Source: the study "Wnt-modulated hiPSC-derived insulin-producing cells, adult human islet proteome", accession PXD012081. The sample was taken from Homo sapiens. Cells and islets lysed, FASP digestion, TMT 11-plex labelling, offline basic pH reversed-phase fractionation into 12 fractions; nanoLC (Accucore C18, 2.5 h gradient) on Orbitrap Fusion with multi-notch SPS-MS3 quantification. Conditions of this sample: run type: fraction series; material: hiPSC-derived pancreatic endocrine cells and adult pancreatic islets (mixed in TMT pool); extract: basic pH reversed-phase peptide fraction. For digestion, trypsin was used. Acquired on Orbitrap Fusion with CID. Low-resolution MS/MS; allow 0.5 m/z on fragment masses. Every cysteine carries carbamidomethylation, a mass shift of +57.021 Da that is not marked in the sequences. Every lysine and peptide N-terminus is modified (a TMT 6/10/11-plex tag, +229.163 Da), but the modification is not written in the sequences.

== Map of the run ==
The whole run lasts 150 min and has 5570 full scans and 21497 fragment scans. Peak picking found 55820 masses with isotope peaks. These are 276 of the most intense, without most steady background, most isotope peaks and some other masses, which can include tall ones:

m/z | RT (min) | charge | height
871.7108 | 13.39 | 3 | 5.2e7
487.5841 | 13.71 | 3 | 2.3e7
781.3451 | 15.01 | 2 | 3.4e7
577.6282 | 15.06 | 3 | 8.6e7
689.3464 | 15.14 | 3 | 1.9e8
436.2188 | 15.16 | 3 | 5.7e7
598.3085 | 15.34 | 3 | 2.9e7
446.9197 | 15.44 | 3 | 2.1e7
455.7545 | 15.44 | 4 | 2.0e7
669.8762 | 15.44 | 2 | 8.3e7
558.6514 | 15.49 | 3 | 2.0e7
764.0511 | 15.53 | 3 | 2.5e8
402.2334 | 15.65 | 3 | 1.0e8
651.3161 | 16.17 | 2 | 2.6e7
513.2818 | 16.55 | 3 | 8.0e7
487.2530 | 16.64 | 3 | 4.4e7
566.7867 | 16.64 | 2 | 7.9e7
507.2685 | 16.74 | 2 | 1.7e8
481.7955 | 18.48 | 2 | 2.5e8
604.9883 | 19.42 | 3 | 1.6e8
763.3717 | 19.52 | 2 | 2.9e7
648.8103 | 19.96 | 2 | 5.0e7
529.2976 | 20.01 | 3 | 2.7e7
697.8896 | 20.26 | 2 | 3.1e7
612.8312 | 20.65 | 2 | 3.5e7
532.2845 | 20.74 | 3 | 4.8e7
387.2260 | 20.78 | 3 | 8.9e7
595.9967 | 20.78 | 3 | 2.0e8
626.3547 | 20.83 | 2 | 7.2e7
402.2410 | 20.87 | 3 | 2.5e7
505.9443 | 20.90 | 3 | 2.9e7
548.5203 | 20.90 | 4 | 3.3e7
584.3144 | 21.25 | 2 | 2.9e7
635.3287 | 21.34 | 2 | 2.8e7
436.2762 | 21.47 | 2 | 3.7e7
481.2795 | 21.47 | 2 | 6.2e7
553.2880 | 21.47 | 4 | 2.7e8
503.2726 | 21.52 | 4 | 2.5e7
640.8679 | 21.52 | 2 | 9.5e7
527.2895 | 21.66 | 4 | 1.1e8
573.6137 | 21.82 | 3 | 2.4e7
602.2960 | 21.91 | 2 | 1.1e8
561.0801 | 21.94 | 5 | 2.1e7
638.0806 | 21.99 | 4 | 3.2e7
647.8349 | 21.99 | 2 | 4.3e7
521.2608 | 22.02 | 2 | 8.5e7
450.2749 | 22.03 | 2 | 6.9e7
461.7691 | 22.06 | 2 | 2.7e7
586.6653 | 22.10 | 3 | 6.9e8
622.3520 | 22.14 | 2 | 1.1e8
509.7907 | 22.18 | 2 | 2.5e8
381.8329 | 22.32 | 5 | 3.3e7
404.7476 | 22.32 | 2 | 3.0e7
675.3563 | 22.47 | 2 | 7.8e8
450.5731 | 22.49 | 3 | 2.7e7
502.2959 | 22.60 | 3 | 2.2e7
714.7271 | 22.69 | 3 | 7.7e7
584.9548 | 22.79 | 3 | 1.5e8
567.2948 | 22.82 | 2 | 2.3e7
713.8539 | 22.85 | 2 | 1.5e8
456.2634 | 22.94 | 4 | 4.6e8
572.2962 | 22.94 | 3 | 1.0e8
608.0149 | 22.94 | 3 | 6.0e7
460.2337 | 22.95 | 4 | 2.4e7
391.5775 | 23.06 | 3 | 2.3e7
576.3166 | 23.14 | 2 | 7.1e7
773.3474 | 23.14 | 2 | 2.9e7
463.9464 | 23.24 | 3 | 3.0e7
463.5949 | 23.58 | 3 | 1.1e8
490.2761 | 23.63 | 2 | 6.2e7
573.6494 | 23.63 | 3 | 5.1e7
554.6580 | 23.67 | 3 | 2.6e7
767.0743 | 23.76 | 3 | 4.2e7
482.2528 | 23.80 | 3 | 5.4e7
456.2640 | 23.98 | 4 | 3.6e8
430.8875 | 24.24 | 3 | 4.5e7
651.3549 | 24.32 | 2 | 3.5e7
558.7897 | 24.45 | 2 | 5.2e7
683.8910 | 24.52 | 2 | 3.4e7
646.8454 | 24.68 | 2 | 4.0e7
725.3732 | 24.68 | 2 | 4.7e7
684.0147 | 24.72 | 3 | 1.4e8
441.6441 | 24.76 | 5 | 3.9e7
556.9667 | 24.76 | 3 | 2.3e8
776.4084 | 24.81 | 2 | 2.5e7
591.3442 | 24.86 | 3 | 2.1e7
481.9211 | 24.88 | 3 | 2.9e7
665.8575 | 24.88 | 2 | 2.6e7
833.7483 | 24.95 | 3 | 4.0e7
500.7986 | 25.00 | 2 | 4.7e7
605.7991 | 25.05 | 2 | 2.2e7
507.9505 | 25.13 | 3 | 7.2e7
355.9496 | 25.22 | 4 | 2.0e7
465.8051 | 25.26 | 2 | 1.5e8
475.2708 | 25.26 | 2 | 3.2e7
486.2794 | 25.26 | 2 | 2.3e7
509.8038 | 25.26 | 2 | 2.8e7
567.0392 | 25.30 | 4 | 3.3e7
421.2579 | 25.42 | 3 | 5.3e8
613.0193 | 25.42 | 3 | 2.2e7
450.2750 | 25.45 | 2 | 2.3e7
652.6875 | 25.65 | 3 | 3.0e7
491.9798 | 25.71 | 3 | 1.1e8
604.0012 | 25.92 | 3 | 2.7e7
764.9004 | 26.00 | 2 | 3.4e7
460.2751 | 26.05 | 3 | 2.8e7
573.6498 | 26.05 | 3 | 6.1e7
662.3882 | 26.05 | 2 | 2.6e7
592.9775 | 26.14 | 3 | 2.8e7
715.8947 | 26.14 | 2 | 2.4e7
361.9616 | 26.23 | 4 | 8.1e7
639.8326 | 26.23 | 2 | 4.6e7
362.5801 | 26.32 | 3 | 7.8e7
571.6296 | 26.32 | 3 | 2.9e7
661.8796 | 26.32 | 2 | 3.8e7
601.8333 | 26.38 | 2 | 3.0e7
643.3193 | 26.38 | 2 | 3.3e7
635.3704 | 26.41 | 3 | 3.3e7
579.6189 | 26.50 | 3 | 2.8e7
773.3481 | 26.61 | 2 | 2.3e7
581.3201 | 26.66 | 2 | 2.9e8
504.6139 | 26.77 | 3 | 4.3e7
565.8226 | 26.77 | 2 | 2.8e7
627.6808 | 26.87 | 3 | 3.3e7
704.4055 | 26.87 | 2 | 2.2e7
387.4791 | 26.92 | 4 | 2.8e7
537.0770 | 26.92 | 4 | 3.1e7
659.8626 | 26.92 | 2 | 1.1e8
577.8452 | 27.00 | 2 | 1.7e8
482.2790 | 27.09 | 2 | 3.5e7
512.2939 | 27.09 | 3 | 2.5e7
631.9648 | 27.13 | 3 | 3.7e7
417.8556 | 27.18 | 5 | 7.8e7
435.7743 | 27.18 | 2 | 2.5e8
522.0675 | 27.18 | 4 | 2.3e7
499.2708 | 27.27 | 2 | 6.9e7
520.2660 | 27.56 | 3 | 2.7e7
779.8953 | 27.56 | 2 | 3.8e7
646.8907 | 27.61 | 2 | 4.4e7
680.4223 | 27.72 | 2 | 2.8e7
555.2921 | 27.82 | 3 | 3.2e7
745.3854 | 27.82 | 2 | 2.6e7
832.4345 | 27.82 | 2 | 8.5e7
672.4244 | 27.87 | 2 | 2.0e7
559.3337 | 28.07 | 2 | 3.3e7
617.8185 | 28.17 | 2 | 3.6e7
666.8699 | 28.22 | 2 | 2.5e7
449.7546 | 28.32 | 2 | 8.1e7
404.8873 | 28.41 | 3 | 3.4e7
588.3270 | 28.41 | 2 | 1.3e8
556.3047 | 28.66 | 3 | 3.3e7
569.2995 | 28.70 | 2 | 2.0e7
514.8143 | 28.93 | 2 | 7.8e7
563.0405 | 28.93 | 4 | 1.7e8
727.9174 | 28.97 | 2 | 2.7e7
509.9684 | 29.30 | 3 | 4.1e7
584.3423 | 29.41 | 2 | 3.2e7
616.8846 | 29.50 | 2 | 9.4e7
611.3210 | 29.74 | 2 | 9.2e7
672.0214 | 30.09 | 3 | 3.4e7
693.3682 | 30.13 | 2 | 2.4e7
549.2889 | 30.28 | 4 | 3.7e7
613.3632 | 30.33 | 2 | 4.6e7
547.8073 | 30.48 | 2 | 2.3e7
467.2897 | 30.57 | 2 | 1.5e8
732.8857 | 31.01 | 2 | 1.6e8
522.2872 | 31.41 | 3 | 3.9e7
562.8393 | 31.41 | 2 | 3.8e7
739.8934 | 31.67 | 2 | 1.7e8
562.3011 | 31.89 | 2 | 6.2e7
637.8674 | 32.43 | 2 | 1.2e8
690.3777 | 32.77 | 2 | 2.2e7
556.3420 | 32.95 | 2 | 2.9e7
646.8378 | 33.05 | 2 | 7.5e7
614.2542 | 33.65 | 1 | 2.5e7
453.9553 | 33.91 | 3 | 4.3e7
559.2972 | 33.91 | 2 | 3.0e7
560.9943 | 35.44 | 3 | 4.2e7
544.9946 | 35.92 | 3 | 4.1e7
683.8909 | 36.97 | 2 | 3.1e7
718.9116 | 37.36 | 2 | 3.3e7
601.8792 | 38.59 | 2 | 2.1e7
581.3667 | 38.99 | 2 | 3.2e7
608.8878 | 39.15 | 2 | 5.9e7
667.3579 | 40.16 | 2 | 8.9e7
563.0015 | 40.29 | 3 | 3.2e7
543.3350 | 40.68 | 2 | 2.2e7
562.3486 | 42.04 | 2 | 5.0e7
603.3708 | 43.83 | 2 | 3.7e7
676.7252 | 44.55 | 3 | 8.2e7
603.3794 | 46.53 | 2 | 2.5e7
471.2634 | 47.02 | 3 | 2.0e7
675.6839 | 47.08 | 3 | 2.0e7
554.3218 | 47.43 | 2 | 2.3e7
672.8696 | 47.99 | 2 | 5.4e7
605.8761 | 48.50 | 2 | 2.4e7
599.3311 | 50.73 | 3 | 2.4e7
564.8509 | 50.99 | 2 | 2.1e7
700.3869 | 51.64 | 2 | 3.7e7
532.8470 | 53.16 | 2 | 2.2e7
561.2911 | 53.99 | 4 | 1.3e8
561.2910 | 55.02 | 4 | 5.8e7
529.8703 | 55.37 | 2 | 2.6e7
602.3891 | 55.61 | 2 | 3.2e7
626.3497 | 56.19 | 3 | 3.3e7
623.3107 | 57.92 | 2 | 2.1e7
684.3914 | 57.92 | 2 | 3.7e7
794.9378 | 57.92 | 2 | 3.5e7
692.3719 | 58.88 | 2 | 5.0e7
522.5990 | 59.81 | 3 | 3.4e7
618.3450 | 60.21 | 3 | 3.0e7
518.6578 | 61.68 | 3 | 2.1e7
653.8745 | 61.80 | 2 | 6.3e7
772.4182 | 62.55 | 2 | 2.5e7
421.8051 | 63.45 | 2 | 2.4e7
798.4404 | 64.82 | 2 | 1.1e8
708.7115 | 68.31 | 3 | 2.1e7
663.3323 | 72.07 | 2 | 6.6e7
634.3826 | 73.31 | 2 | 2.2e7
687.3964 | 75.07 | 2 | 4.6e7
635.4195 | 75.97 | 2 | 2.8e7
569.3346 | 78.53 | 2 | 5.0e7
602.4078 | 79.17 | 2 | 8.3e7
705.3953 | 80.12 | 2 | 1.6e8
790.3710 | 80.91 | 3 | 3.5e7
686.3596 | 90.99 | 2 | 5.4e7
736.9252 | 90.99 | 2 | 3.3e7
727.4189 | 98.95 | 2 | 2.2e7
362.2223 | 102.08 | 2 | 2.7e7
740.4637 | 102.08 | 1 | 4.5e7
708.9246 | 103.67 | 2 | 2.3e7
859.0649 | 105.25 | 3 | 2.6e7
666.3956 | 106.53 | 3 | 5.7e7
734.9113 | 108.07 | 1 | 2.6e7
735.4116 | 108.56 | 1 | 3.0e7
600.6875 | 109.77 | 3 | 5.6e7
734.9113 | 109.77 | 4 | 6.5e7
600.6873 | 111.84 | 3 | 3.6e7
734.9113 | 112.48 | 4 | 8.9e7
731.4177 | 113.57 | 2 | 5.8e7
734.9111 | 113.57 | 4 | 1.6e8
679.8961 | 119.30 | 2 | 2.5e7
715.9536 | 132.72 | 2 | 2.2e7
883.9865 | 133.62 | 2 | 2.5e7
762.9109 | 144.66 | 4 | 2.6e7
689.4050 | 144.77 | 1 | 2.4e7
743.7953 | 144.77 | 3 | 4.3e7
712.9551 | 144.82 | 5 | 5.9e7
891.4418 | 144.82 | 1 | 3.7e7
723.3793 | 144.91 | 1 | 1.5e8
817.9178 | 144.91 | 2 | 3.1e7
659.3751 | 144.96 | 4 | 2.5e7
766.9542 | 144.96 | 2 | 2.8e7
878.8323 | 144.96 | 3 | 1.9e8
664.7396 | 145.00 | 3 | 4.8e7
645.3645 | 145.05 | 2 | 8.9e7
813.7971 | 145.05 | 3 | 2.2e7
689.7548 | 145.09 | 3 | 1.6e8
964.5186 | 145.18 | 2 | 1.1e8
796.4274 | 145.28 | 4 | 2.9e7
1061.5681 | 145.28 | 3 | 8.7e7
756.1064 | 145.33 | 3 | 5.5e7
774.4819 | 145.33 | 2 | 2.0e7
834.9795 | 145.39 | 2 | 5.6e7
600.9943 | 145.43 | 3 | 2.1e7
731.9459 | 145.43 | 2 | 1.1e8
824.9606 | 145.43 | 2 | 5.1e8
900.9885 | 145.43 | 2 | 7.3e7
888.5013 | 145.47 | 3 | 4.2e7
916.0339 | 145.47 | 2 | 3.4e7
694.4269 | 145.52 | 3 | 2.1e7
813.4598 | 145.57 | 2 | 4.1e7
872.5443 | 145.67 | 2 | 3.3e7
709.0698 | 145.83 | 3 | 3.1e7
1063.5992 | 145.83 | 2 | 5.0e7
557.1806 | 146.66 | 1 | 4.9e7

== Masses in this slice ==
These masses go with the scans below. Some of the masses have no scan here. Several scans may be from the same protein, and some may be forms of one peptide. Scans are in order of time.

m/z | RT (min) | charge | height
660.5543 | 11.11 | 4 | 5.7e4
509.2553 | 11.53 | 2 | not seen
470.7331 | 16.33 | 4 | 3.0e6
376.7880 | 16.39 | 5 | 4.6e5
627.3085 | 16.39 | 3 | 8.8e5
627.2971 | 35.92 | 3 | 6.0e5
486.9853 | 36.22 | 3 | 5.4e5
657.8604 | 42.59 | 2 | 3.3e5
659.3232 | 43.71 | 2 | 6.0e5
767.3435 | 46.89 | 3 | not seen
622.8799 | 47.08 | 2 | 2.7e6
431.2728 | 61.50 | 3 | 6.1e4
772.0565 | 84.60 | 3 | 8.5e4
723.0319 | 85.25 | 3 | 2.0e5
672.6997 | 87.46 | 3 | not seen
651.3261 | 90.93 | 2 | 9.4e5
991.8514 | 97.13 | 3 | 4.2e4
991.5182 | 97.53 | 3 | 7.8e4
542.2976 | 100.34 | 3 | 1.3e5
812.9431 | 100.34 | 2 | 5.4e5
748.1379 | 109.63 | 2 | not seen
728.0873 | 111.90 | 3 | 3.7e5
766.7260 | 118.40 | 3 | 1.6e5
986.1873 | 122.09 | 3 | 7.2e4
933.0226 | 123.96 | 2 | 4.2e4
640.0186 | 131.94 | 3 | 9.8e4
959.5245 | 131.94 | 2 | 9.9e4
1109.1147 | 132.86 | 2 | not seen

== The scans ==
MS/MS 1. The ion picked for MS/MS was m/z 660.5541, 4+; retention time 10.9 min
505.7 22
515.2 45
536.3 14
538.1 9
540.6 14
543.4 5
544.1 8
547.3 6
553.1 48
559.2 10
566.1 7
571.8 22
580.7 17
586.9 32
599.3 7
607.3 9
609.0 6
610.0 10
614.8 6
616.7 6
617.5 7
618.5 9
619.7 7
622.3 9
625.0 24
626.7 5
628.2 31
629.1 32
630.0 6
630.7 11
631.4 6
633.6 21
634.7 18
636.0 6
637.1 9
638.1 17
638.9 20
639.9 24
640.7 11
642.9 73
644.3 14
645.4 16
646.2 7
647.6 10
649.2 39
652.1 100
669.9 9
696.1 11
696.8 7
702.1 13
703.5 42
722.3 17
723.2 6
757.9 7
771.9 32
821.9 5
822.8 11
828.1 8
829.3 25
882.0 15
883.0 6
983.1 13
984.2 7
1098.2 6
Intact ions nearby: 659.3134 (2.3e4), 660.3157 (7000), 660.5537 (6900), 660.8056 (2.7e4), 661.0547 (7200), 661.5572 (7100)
Labelled peaks:
* 536.3 = y4
* 722.3 = y6
* 882.0 = y7
* 983.1 = y8
* 617.5 = y10²⁺
* 638.9 = b6²⁺
* 703.5 = b7²⁺
* 771.9 = b8²⁺
* 515.2 = b8³⁺
* 829.3 = b9²⁺
* 553.1 = b9³⁺
* 702.1 = b13³⁺
* 559.2 = a1 or b5²⁺
* 723.2 = y6 M+1
* 883.0 = y7 M+1
* 984.2 = y8 M+1
Best match: KLQCQCEHNTCGESCNR
Assignment confidence: 0.99
Also possible: none found
Protein: Laminin subunit alpha-1 (LAMA1, P25391)

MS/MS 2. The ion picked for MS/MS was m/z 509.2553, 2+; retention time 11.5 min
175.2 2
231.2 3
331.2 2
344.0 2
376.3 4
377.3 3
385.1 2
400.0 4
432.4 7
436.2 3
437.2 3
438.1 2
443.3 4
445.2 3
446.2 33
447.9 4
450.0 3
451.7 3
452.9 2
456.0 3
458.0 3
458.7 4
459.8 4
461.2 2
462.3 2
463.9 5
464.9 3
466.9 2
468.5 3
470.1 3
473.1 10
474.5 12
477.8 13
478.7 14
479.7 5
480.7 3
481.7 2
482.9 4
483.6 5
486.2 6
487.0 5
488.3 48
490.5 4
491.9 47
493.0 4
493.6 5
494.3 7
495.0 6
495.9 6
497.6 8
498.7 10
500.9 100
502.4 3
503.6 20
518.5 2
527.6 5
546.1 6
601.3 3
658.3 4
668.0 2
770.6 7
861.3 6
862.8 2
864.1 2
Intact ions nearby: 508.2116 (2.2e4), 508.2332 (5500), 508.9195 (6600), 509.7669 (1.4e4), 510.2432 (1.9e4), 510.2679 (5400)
Labelled peaks: none
Best match: not identified

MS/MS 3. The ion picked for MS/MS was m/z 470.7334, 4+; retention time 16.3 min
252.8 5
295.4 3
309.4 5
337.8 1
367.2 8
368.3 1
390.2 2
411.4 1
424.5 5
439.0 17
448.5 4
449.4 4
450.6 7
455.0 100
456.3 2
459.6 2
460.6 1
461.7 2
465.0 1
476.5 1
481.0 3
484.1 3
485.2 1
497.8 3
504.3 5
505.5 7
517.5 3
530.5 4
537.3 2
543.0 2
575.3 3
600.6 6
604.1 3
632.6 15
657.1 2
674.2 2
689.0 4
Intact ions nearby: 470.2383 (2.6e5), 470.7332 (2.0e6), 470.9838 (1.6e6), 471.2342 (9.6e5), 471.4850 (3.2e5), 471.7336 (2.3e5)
Labelled peaks:
* 390.2 = y3
* 537.3 = y4
* 517.5 = y8²⁺
* 632.6 = y10²⁺
* 689.0 = y11²⁺
* 367.2 = b1
* 504.3 = b2
* 530.5 = b7²⁺
* 368.3 = b1 M+1
Best match: HHIDDLVM[+15.9949]HM[+15.9949]SQR
Assignment confidence: 0.99
Also possible: none found
Protein: Laminin subunit alpha-1 (LAMA1, P25391)

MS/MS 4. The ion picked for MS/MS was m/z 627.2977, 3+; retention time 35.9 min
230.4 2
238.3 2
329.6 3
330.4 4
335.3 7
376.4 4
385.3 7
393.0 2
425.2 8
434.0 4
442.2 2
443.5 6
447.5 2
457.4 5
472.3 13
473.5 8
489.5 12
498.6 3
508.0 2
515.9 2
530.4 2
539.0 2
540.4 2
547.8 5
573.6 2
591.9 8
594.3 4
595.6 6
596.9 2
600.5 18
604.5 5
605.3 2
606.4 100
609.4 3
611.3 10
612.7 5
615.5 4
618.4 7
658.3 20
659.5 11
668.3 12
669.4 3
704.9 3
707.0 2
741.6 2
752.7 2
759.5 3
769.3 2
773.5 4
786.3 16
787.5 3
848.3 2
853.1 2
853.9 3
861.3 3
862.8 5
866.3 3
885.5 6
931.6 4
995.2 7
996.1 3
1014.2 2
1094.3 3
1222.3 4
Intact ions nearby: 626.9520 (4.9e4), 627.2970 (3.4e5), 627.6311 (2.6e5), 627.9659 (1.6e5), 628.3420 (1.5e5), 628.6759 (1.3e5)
Labelled peaks:
* 335.3 = y2
* 472.3 = y3
* 658.3 = y4
* 786.3 = y5
* 885.5 = y6
* 443.5 = y6²⁺
* 606.4 = y9²⁺
* 540.4 = b2
* 611.3 = b3
* 668.3 = b4
* 866.3 = b6
* 547.8 = b8²⁺
* 704.9 = b10²⁺
* 773.5 = b11²⁺
* 769.3 = y5-NH3
* 489.5 = b7-H2O²⁺
* 425.2 = b6-H2O²⁺ or b6-NH3²⁺
* 669.4 = b4 M+1
* 787.5 = y5 M+1
Best match: M[+15.9949]YAGPTEVQWHCR
Assignment confidence: 0.99
Also possible: none found
Protein: Bifunctional 3'-phosphoadenosine 5'-phosphosulfate synthase 1 (PAPSS1, O43252)

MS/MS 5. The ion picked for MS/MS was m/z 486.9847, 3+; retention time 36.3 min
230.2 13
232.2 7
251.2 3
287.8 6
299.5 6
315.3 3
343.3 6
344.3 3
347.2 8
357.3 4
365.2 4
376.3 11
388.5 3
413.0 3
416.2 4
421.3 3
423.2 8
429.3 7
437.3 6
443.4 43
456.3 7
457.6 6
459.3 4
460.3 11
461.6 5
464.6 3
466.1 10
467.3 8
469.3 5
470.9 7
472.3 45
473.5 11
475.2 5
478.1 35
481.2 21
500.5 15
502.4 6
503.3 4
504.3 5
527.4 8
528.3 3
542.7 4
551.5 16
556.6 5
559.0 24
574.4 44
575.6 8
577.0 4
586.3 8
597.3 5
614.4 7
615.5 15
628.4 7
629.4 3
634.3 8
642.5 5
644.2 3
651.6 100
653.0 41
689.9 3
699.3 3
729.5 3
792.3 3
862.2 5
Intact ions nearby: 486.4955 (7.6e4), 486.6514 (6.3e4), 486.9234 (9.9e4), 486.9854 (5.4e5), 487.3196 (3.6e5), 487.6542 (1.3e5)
Labelled peaks:
* 376.3 = y1
* 574.4 = y3
* 559.0 = y8²⁺
* 343.3 = b1
* 456.3 = b2
* 527.4 = b3
* 628.4 = b4
* 729.5 = b5
* 443.4 = b6²⁺
* 460.3 = y2-NH3
* 481.2 = p-H2O³⁺
* 528.3 = b3 M+1
* 575.6 = y3 M+1
* 629.4 = b4 M+1
Best match: ILATTRPTK
Assignment confidence: 0.99
Also possible: none found
Protein: Protein NDNF (NDNF, Q8TB73)

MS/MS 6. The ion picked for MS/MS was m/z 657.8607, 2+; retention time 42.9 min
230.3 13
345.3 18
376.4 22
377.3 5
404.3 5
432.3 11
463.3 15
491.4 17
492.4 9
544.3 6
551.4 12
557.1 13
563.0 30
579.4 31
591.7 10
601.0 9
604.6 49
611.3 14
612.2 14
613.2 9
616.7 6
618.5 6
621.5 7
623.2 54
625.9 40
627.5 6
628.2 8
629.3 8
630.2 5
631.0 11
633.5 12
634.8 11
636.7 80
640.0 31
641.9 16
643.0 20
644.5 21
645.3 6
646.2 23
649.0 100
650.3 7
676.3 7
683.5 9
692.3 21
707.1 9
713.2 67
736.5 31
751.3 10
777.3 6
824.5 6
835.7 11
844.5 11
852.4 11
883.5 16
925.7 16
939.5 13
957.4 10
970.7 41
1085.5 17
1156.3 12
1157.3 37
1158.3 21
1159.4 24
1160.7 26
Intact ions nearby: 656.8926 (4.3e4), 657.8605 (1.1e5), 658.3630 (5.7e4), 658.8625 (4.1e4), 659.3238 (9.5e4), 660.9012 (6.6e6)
Labelled peaks:
* 376.4 = y1
* 463.3 = y2
* 623.2 = y3
* 736.5 = y4
* 883.5 = y5
* 970.7 = y6
* 345.3 = b1
* 432.3 = b2
* 579.4 = b3
* 692.3 = b4
* 852.4 = b5
* 939.5 = b6
* 404.3 = a2
* 551.4 = a3
* 824.5 = a5
* 649.0 = p-H2O²⁺
* 377.3 = y1 M+1
Best match: DSFICSK
Assignment confidence: 0.99
Also possible: none found
Protein: Mast/stem cell growth factor receptor Kit (KIT, P10721)

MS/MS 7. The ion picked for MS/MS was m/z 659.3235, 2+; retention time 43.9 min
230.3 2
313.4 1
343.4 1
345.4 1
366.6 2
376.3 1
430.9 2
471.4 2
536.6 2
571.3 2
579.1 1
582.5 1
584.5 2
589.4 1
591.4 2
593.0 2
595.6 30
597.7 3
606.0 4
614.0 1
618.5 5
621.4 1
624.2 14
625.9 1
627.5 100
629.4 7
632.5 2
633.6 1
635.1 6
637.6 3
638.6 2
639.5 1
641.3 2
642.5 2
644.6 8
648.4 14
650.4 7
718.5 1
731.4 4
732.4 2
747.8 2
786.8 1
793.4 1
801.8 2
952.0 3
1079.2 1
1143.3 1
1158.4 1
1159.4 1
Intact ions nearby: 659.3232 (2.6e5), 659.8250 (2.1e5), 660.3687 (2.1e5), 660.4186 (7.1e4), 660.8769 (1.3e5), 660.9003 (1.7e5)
Labelled peaks:
* 650.4 = p-H2O²⁺
Best match: DILM[+15.9949]YM[+15.9949]DR
Assignment confidence: 0.90
Also possible: none found
Protein: Cullin-3 (CUL3, Q13618)

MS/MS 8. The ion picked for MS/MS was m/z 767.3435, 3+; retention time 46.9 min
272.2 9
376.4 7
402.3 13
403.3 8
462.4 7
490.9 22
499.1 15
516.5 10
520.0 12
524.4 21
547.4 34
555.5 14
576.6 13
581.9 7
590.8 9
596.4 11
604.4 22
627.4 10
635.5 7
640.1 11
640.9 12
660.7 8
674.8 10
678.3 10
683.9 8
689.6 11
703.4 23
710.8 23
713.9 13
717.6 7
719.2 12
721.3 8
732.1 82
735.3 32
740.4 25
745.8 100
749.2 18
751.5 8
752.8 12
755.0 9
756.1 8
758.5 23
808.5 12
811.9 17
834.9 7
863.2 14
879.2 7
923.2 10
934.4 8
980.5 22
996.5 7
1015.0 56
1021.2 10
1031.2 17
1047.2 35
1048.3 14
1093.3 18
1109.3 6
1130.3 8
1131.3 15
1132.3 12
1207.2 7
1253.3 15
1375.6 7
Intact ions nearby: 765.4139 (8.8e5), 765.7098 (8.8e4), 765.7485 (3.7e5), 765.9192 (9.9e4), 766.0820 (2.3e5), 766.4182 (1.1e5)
Labelled peaks:
* 879.2 = y7
* 1047.2 = y9
* 524.4 = y9²⁺
* 1207.2 = y10
* 604.4 = y10²⁺
* 660.7 = y11²⁺
* 689.6 = y12²⁺
* 721.3 = b5
* 923.2 = b7
* 1093.3 = b9
* 547.4 = b9²⁺
* 1253.3 = b10
* 627.4 = b10²⁺
* 1015.0 = b17²⁺
* 1048.3 = y9 M+1
Best match: SGAM[+15.9949]EMAGLCPAACM[+15.9949]QTPR
Assignment confidence: 0.65
Also possible: SGAMEM[+15.9949]AGLCPAACM[+15.9949]QTPR (prob. 0.20); something unlisted (prob. 0.15)
Positional isomers that this scan does not fully resolve.
Protein: FAST kinase domain-containing protein 5, mitochondrial (FASTKD5, Q7L8L6)

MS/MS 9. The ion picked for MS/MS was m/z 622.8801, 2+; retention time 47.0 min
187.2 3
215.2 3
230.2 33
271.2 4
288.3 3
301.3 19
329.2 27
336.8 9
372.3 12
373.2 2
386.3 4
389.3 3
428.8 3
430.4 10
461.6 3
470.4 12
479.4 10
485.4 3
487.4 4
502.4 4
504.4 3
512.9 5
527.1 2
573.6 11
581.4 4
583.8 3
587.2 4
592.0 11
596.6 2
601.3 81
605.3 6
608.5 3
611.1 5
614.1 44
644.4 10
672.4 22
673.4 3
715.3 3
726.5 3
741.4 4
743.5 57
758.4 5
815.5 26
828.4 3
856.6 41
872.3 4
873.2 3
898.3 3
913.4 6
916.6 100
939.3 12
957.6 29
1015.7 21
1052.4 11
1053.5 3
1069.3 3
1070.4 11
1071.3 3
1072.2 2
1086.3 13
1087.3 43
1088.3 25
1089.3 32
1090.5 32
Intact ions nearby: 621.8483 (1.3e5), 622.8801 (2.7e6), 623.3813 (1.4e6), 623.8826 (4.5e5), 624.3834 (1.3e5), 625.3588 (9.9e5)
Labelled peaks:
* 288.3 = y2
* 389.3 = y3
* 502.4 = y4
* 644.4 = y6
* 758.4 = y7
* 815.5 = y8
* 916.6 = y9
* 329.2 = b1
* 430.4 = b2
* 487.4 = b3
* 601.3 = b4
* 672.4 = b5
* 743.5 = b6
* 856.6 = b7
* 957.6 = b8
* 271.2 = y2-NH3
* 372.3 = y3-NH3
* 485.4 = y4-NH3
* 741.4 = y7-NH3
* 726.5 = b6-NH3
* 301.3 = a1
* 573.6 = y5 or a4
* 614.1 = p-H2O²⁺
* 373.2 = y3-NH3 M+1
* 673.4 = b5 M+1
Best match: VTGNAALTLR
Assignment confidence: 0.99
Also possible: none found
Protein: A disintegrin and metalloproteinase with thrombospondin motifs 15 (ADAMTS15, Q8TE58)

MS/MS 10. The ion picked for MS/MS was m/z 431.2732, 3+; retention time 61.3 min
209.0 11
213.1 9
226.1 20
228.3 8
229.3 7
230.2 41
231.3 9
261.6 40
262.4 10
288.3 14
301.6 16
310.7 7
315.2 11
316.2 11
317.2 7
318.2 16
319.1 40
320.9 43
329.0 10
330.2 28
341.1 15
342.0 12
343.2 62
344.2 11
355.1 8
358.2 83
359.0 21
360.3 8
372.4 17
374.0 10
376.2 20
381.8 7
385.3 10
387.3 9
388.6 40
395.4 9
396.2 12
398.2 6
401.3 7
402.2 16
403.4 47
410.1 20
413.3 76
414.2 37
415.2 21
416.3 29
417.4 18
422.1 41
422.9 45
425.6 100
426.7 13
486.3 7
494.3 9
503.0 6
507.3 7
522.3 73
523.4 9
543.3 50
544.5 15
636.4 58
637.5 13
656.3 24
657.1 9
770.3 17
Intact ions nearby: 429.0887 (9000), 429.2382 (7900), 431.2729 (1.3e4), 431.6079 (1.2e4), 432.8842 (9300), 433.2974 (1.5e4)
Labelled peaks:
* 522.3 = y4
* 261.6 = y4²⁺
* 636.4 = y5
* 319.1 = y5²⁺
* 543.3 = b3
* 656.3 = b4
* 329.0 = b4²⁺
* 770.3 = b5
* 503.0 = b7²⁺
* 402.2 = a2
* 213.1 = y5³⁺ or y3²⁺
* 288.3 = y2 or y7³⁺
* 523.4 = y4 M+1
* 544.5 = b3 M+1
* 637.5 = y5 M+1
* 657.1 = b4 M+1
Best match: SLLLNPHLR
Assignment confidence: 0.65
Also possible: something unlisted (prob. 0.35)
Protein: Zinc finger HIT domain-containing protein 3 (ZNHIT3, Q15649), if the peptide is right

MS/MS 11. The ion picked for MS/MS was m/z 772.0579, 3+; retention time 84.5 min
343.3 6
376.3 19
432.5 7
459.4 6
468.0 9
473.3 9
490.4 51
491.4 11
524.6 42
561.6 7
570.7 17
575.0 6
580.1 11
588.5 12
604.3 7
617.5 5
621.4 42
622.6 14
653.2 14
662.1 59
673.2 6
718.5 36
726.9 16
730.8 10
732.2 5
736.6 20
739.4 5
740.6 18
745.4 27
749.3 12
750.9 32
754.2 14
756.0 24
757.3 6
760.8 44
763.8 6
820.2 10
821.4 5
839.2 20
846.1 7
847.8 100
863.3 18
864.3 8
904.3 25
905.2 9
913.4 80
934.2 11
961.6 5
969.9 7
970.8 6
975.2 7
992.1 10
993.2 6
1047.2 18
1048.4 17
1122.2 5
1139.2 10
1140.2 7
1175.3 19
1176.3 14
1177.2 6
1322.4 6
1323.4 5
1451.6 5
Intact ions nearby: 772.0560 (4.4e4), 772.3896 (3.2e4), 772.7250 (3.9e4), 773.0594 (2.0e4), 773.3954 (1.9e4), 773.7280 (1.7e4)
Labelled peaks:
* 376.3 = y1
* 490.4 = y2
* 621.4 = y3
* 749.3 = y4
* 863.3 = y5
* 432.5 = y5²⁺
* 570.7 = y7²⁺
* 343.3 = b1
* 673.2 = b4
* 820.2 = b5
* 468.0 = b6²⁺
* 524.6 = b7²⁺
* 588.5 = b8²⁺
* 1322.4 = b9
* 662.1 = b9²⁺
* 1451.6 = b10
* 726.9 = b10²⁺
* 847.8 = b12²⁺
* 913.4 = b13²⁺
* 969.9 = b14²⁺
* 473.3 = y2-NH3
* 604.3 = y3-NH3
* 732.2 = y4-NH3
* 491.4 = y2 M+1
* 864.3 = y5 M+1
* 1323.4 = b9 M+1
Best match: ISENM[+15.9949]NLQFENQMNK
Assignment confidence: 0.99
Also possible: none found
Protein: Cell division cycle and apoptosis regulator protein 1 (CCAR1, Q8IX12)

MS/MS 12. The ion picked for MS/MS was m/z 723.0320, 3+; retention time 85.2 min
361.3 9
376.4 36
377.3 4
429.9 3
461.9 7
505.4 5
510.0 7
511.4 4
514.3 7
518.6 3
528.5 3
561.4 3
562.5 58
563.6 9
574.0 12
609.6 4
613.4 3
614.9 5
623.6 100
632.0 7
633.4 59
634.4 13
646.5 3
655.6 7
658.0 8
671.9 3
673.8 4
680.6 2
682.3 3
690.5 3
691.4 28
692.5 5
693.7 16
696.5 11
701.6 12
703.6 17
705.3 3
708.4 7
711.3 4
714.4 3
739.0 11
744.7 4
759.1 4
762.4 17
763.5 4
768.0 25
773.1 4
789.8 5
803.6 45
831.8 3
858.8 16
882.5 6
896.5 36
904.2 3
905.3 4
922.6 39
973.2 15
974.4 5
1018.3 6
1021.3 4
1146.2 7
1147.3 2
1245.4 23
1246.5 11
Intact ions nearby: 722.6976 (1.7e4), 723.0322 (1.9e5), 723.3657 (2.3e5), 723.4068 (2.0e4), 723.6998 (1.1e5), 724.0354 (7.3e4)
Labelled peaks:
* 376.4 = y1
* 562.5 = y2
* 691.4 = y3
* 762.4 = y4
* 922.6 = y5
* 511.4 = y6²⁺
* 655.6 = y8²⁺
* 768.0 = y10²⁺
* 505.4 = b2
* 633.4 = b3
* 510.0 = b6²⁺
* 574.0 = b7²⁺
* 623.6 = b8²⁺
* 703.6 = b9²⁺
* 739.0 = b10²⁺
* 803.6 = b11²⁺
* 896.5 = b12²⁺
* 377.3 = y1 M+1
* 563.6 = y2 M+1
* 634.4 = b3 M+1
* 692.5 = y3 M+1
* 763.5 = y4 M+1
Best match: QFQPQCQVCAEWK
Assignment confidence: 0.99
Also possible: none found
Protein: Uncharacterized protein CXorf38 (CXorf38, Q8TB03)

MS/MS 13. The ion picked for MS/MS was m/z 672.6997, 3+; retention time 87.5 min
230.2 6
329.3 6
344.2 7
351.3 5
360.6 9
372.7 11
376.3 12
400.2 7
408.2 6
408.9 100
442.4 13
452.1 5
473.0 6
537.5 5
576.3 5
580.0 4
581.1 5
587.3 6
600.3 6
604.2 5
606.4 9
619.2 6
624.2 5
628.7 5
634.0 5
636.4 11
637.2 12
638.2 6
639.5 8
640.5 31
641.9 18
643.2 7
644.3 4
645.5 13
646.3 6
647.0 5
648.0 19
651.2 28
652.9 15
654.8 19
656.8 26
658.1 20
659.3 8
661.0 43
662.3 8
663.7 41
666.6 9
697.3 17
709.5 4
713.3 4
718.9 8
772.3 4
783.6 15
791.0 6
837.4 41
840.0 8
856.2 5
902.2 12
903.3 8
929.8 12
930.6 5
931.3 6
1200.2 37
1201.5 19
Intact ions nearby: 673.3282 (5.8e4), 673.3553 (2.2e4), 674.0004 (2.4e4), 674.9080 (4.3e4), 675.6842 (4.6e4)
Labelled peaks:
* 709.5 = y5
* 1200.2 = y10
* 658.1 = y11²⁺
* 587.3 = b1
* 351.3 = b2²⁺
* 408.9 = b3²⁺
* 537.5 = b6²⁺
* 581.1 = b7²⁺
* 654.8 = b8²⁺
* 718.9 = b9²⁺
* 783.6 = b10²⁺
* 840.0 = b11²⁺
* 645.5 = b8-H2O²⁺
Best match: KNN[+0.9840]SGLSFEELYR
Assignment confidence: 0.85
Also possible: KN[+0.9840]NSGLSFEELYR (prob. 0.10)
Positional isomers that this scan does not fully resolve.
Protein: Cullin-3 (CUL3, Q13618)

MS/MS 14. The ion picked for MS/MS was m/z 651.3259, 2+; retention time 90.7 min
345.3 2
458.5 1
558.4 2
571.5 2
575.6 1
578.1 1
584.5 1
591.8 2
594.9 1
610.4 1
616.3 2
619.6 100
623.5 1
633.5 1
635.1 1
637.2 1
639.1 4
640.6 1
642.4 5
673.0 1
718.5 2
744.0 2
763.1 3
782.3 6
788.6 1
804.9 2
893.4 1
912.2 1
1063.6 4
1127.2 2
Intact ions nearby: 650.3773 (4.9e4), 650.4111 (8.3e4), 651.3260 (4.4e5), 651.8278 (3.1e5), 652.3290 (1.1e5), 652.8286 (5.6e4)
Labelled peaks:
* 718.5 = b4
* 642.4 = p-H2O²⁺
Best match: DILM[+15.9949]YMDR
Assignment confidence: 0.85
Also possible: something unlisted (prob. 0.15)
Protein: Cullin-3 (CUL3, Q13618)

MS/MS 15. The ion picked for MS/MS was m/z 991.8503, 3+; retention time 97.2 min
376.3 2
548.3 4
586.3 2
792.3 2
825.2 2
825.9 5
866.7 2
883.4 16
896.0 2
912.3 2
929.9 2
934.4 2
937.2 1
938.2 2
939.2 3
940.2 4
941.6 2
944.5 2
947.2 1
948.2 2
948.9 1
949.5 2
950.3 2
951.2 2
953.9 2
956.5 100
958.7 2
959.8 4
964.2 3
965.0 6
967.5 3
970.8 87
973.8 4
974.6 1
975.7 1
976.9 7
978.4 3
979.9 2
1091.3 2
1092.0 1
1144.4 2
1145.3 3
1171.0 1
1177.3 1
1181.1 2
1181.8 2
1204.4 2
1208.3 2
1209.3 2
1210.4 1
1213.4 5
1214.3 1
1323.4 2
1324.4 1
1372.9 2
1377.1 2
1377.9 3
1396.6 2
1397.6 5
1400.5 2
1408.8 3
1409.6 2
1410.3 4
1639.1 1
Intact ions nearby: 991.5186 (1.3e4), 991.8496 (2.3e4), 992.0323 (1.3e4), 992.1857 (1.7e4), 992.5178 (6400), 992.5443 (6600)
Labelled peaks:
* 978.4 = b6
* 825.9 = b10²⁺
* 883.4 = b11²⁺
* 940.2 = b12²⁺
* 1213.4 = b17²⁺
* 950.3 = a6
Best match: VQ[+0.9840]YEEVAEKDDLM[+15.9949]GVEDTAK
Assignment confidence: 0.30
Also possible: VQYEEVAEKDDLM[+15.9949]GVEDTAK picked at isotope +1 (prob. 0.15); something unlisted (prob. 0.55)
Deamidation and a 13C precursor both add about 1 Da.
Protein: Vacuolar protein sorting-associated protein 52 homolog (VPS52, Q8N1B4), if the peptide is right

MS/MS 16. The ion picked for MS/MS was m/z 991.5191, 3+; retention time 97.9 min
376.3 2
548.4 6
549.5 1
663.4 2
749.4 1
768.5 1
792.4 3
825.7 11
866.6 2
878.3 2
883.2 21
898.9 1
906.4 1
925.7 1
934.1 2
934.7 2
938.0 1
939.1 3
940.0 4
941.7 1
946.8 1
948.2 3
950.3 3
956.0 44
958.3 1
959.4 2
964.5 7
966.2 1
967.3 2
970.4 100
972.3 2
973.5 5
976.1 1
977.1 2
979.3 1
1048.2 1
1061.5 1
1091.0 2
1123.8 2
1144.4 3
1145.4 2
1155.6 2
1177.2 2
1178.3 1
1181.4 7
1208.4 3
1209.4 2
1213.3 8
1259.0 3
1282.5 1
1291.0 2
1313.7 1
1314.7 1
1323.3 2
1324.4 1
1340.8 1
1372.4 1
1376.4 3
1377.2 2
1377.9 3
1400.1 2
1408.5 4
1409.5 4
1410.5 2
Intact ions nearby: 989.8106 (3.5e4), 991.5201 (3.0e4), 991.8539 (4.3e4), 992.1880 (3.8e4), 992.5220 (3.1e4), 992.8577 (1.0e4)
Labelled peaks:
* 792.4 = y5
* 948.2 = y7
* 1208.4 = y9
* 1323.3 = y10
* 977.1 = b6
* 825.7 = b10²⁺
* 883.2 = b11²⁺
* 939.1 = b12²⁺
* 959.4 = b6-H2O
* 1209.4 = y9 M+1
* 1324.4 = y10 M+1
Best match: VQYEEVAEKDDLM[+15.9949]GVEDTAK
Assignment confidence: 0.99
Also possible: none found
Protein: Vacuolar protein sorting-associated protein 52 homolog (VPS52, Q8N1B4)

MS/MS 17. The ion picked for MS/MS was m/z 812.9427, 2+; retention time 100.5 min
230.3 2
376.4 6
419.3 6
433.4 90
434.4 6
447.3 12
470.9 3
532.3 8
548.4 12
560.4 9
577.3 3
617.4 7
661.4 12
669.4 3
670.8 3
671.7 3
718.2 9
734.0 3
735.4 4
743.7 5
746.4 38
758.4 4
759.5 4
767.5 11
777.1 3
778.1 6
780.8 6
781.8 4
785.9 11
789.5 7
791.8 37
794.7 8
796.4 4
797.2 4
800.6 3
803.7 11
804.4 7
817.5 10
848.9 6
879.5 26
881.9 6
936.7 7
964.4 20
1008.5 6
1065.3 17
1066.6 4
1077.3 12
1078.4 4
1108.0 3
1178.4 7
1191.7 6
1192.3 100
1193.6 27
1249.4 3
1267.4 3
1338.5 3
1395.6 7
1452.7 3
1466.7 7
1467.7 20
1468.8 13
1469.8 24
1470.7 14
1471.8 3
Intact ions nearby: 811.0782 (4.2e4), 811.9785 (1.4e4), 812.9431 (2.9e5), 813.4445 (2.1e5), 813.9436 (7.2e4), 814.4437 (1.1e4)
Labelled peaks:
* 376.4 = y1
* 433.4 = y2
* 548.4 = y3
* 661.4 = y4
* 879.5 = y6
* 1008.5 = y7
* 1065.3 = y8
* 447.3 = b2
* 560.4 = b3
* 617.4 = b4
* 746.4 = b5
* 817.5 = b6
* 964.4 = b7
* 1077.3 = b8
* 1192.3 = b9
* 419.3 = a2
* 532.3 = a3
* 803.7 = p-H2O²⁺
* 434.4 = y2 M+1
* 1078.4 = b8 M+1
Best match: GCLGEAFLN[+0.9840]GK
Assignment confidence: 0.99
Also possible: none found
Protein: Laminin subunit alpha-1 (LAMA1, P25391)

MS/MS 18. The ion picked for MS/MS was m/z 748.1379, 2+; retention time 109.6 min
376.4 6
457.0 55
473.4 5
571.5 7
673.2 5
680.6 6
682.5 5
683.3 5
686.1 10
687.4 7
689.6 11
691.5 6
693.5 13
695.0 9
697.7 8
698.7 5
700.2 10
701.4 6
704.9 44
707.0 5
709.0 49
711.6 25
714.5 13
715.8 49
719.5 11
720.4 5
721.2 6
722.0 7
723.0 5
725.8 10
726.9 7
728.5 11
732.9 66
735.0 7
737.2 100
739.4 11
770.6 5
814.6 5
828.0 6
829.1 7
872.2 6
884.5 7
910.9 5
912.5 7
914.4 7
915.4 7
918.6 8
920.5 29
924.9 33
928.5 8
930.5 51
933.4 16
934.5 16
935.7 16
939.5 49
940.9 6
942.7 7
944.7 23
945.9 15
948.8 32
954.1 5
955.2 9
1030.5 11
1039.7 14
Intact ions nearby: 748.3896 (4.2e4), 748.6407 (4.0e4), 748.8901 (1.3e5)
Labelled peaks: none
Best match: unknown

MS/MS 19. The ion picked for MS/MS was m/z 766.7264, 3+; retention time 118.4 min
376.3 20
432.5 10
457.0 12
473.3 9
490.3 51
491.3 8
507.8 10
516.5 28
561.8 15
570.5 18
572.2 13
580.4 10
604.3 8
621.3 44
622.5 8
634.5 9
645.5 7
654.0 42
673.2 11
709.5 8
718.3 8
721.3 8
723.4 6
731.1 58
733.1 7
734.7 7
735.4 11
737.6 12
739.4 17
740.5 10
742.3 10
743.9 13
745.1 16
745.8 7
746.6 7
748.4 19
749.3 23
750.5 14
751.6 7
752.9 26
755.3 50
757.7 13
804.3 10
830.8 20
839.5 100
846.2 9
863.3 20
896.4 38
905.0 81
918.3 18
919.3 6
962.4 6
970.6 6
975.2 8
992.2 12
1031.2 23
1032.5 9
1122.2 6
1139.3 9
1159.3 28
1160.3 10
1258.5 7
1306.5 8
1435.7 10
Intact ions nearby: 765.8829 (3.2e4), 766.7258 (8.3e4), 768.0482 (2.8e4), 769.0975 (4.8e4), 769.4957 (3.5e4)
Relative to scan 11, this peptide measures about 15.99 Da lighter. Recurring here: that scan's b4, y1, y2, y3, y4, y5 and y7²⁺. Shifted by that mass, divided by the ion's charge: scan 11's b5 to 804.3, b7²⁺ to 516.5, b8²⁺ to 580.4, b9 to 1306.5, b9²⁺ to 654.0.
Labelled peaks:
* 376.3 = y1
* 490.3 = y2
* 621.3 = y3
* 749.3 = y4
* 863.3 = y5
* 992.2 = y6
* 1139.3 = y7
* 570.5 = y7²⁺
* 634.5 = y8²⁺
* 673.2 = b4
* 804.3 = b5
* 918.3 = b6
* 1031.2 = b7
* 516.5 = b7²⁺
* 1159.3 = b8
* 580.4 = b8²⁺
* 1306.5 = b9
* 654.0 = b9²⁺
* 1435.7 = b10
* 718.3 = b10²⁺
* 839.5 = b12²⁺
* 905.0 = b13²⁺
* 962.4 = b14²⁺
* 709.5 = b10-H2O²⁺
* 491.3 = y2 M+1
* 622.5 = y3 M+1
* 919.3 = b6 M+1
* 1160.3 = b8 M+1
Best match: ISENMNLQFENQMNK
Assignment confidence: 0.99
Also possible: none found
Protein: Cell division cycle and apoptosis regulator protein 1 (CCAR1, Q8IX12)

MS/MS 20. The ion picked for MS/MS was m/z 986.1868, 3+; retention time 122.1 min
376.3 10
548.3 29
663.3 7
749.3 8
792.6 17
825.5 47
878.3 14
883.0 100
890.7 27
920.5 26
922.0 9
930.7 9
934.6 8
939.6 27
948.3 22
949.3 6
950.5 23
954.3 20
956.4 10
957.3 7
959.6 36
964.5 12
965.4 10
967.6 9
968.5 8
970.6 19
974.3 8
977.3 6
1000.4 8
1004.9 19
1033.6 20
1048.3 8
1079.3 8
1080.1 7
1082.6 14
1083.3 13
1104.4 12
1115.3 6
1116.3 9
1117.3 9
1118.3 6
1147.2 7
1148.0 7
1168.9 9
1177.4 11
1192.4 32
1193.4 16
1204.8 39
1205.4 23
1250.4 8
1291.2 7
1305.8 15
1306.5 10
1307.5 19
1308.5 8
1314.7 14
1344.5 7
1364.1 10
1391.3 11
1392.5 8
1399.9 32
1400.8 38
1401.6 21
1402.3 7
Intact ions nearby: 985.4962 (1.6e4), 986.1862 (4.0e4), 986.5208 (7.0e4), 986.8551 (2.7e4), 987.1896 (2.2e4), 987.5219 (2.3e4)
Against scan 16, this peptide measures about 16.00 Da lighter. The peaks in common include that scan's b6, b10²⁺, b11²⁺, b12²⁺ and y7. Shifted by that mass: that scan's y9 to 1192.4, y10 to 1307.5.
Labelled peaks:
* 376.3 = y1
* 548.3 = y3
* 663.3 = y4
* 948.3 = y7
* 1079.3 = y8
* 1192.4 = y9
* 1307.5 = y10
* 890.7 = y12²⁺
* 1104.4 = y16²⁺
* 1168.9 = y17²⁺
* 1250.4 = y18²⁺
* 1314.7 = y19²⁺
* 749.3 = b4
* 878.3 = b5
* 977.3 = b6
* 1048.3 = b7
* 1177.4 = b8
* 825.5 = b10²⁺
* 883.0 = b11²⁺
* 939.6 = b12²⁺
* 1004.9 = b13²⁺
* 1033.6 = b14²⁺
* 1083.3 = b15²⁺
* 1148.0 = b16²⁺
* 1204.8 = b17²⁺
* 1291.2 = b19²⁺
* 949.3 = y7 M+1
* 1193.4 = y9 M+1
* 1308.5 = y10 M+1
Best match: VQYEEVAEKDDLMGVEDTAK
Assignment confidence: 0.99
Also possible: none found
Protein: Vacuolar protein sorting-associated protein 52 homolog (VPS52, Q8N1B4)

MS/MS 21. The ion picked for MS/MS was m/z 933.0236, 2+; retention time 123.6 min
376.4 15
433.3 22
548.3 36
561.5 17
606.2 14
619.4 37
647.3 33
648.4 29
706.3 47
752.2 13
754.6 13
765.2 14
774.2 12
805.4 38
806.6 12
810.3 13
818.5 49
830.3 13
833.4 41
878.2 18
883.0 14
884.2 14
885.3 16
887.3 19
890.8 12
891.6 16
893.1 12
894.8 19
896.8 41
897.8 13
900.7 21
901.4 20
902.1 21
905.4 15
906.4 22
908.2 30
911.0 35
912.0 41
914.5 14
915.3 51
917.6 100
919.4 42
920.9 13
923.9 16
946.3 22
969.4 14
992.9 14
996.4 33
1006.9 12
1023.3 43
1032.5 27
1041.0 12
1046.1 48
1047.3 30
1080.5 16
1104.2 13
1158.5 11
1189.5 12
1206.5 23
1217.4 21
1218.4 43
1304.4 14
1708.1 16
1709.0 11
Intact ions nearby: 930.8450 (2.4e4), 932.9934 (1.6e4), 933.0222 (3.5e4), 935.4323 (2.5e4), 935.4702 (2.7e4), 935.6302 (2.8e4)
Labelled peaks:
* 376.4 = y1
* 433.3 = y2
* 561.5 = y4
* 818.5 = y7
* 919.4 = y8
* 1032.5 = y9
* 1218.4 = y10
* 548.3 = b3
* 647.3 = b4
* 833.4 = b5
* 946.3 = b6
* 1047.3 = b7
* 619.4 = a4
* 805.4 = a5
* 923.9 = p-H2O²⁺
Best match: GCTVWLTGLSGAGK
Assignment confidence: 0.99
Also possible: none found
Protein: Bifunctional 3'-phosphoadenosine 5'-phosphosulfate synthase 1 (PAPSS1, O43252) (or a close relative)

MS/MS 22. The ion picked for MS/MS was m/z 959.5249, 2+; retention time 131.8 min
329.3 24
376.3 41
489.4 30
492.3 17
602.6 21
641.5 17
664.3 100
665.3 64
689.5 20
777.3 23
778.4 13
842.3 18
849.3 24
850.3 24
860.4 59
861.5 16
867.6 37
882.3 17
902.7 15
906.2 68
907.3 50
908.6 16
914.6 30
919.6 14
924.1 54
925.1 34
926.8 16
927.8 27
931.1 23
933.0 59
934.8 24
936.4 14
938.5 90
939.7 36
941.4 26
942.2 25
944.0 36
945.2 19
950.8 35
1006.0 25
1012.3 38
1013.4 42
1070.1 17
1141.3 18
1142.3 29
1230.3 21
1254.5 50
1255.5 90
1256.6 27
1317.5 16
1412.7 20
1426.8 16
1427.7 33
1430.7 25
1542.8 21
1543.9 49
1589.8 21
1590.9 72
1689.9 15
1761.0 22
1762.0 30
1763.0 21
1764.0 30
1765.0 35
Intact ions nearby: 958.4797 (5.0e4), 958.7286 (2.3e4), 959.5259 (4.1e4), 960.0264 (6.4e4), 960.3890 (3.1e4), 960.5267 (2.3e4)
Labelled peaks:
* 376.3 = y1
* 489.4 = y2
* 602.6 = y3
* 689.5 = y4
* 849.3 = y5
* 1012.3 = y6
* 1141.3 = y7
* 1254.5 = y8
* 1426.8 = y10
* 1589.8 = y11
* 329.3 = b1
* 492.3 = b2
* 664.3 = b4
* 777.3 = b5
* 906.2 = b6
* 1542.8 = b11
* 950.8 = p-H2O²⁺
* 778.4 = b5 M+1
* 907.3 = b6 M+1
Best match: VYGDIEYCSIIK
Assignment confidence: 0.99
Also possible: none found
Protein: RNA-binding protein 45 (RBM45, Q8IUH3)

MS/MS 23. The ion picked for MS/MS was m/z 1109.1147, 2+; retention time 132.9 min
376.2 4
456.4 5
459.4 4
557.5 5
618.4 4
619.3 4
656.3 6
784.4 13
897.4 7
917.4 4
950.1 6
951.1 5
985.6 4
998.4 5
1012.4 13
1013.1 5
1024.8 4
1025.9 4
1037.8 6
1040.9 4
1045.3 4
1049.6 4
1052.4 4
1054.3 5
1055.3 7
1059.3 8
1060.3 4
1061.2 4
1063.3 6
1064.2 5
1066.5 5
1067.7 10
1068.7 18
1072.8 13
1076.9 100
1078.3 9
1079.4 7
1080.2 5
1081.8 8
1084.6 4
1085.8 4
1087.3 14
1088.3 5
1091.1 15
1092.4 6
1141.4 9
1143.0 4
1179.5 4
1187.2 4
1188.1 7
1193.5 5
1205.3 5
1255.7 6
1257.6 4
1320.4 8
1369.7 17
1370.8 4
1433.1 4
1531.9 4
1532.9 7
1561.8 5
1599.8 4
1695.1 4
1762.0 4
Labelled peaks:
* 376.2 = y1
* 1320.4 = y9
* 1561.8 = y11
* 656.3 = b4
* 784.4 = b5
* 897.4 = b6
* 1012.4 = b7
* 1141.4 = b8
* 1255.7 = b9
* 1369.7 = b10
* 1059.3 = y7-NH3
* 1060.3 = y7-NH3 M+1
* 1370.8 = b10 M+1
Best match: IITVQLDENNPVEM[+15.9949]K
Assignment confidence: 0.99
Also possible: none found
Protein: Laminin subunit alpha-1 (LAMA1, P25391)

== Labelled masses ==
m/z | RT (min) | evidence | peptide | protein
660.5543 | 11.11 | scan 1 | KLQCQCEHNTCGESCNR | LAMA1
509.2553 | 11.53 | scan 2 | no label | -
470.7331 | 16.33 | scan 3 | HHIDDLVM[+15.9949]HM[+15.9949]SQR | LAMA1
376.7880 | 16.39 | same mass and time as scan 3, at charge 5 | HHIDDLVM[+15.9949]HM[+15.9949]SQR | LAMA1
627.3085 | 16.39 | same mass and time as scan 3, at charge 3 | HHIDDLVM[+15.9949]HM[+15.9949]SQR | LAMA1
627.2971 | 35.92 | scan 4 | M[+15.9949]YAGPTEVQWHCR | PAPSS1
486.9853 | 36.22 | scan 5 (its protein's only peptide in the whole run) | ILATTRPTK | NDNF (rests on one peptide)
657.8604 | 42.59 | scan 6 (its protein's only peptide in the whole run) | DSFICSK | KIT (rests on one peptide)
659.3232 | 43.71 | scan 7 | DILM[+15.9949]YM[+15.9949]DR | CUL3
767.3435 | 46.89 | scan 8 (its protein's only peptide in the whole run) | SGAM[+15.9949]EMAGLCPAACM[+15.9949]QTPR (site uncertain) | FASTKD5 (rests on one peptide)
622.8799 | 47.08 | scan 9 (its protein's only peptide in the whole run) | VTGNAALTLR | ADAMTS15 (rests on one peptide)
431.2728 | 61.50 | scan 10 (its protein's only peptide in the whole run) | SLLLNPHLR (uncertain) | ZNHIT3, if the peptide is right (rests on one peptide)
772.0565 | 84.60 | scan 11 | ISENM[+15.9949]NLQFENQMNK | CCAR1
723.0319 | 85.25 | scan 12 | QFQPQCQVCAEWK | CXorf38
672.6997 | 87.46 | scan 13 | KNN[+0.9840]SGLSFEELYR (site uncertain) | CUL3
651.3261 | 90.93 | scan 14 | DILM[+15.9949]YMDR | CUL3
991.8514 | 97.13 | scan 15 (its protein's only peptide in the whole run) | VQ[+0.9840]YEEVAEKDDLM[+15.9949]GVEDTAK (only a guess) | VPS52, if the peptide is right (rests on one peptide)
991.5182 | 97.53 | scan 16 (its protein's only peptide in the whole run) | VQYEEVAEKDDLM[+15.9949]GVEDTAK | VPS52 (rests on one peptide)
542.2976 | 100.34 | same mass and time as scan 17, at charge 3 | GCLGEAFLN[+0.9840]GK | LAMA1
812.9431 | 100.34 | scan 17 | GCLGEAFLN[+0.9840]GK | LAMA1
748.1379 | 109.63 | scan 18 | no label | -
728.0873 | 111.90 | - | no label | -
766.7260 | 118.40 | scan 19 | ISENMNLQFENQMNK | CCAR1
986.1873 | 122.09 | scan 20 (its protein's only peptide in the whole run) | VQYEEVAEKDDLMGVEDTAK | VPS52 (rests on one peptide)
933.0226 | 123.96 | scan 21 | GCTVWLTGLSGAGK | PAPSS1 (or a close relative)
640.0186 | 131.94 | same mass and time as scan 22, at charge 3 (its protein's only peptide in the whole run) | VYGDIEYCSIIK | RBM45 (rests on one peptide)
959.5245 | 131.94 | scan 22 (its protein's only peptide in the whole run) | VYGDIEYCSIIK | RBM45 (rests on one peptide)
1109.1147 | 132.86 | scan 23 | IITVQLDENNPVEM[+15.9949]K | LAMA1

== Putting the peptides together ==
- Scans 1, 3, 17 and 23: 4 peptides of Laminin subunit alpha-1 (LAMA1, P25391). These scans cover residues 287-303, 1850-1862, 2270-2280 and 2594-2608 of its 3075 residues.
- Scans 4 and 21: 2 peptides of Bifunctional 3'-phosphoadenosine 5'-phosphosulfate synthase 1 (PAPSS1, O43252). These scans cover residues 52-65 and 496-508 of its 624 residues. 1 of the peptides could also come from a close relative.
- Scans 7, 13 and 14: 2 peptides of Cullin-3 (CUL3, Q13618). These scans cover residues 47-59 and 121-128 of its 768 residues.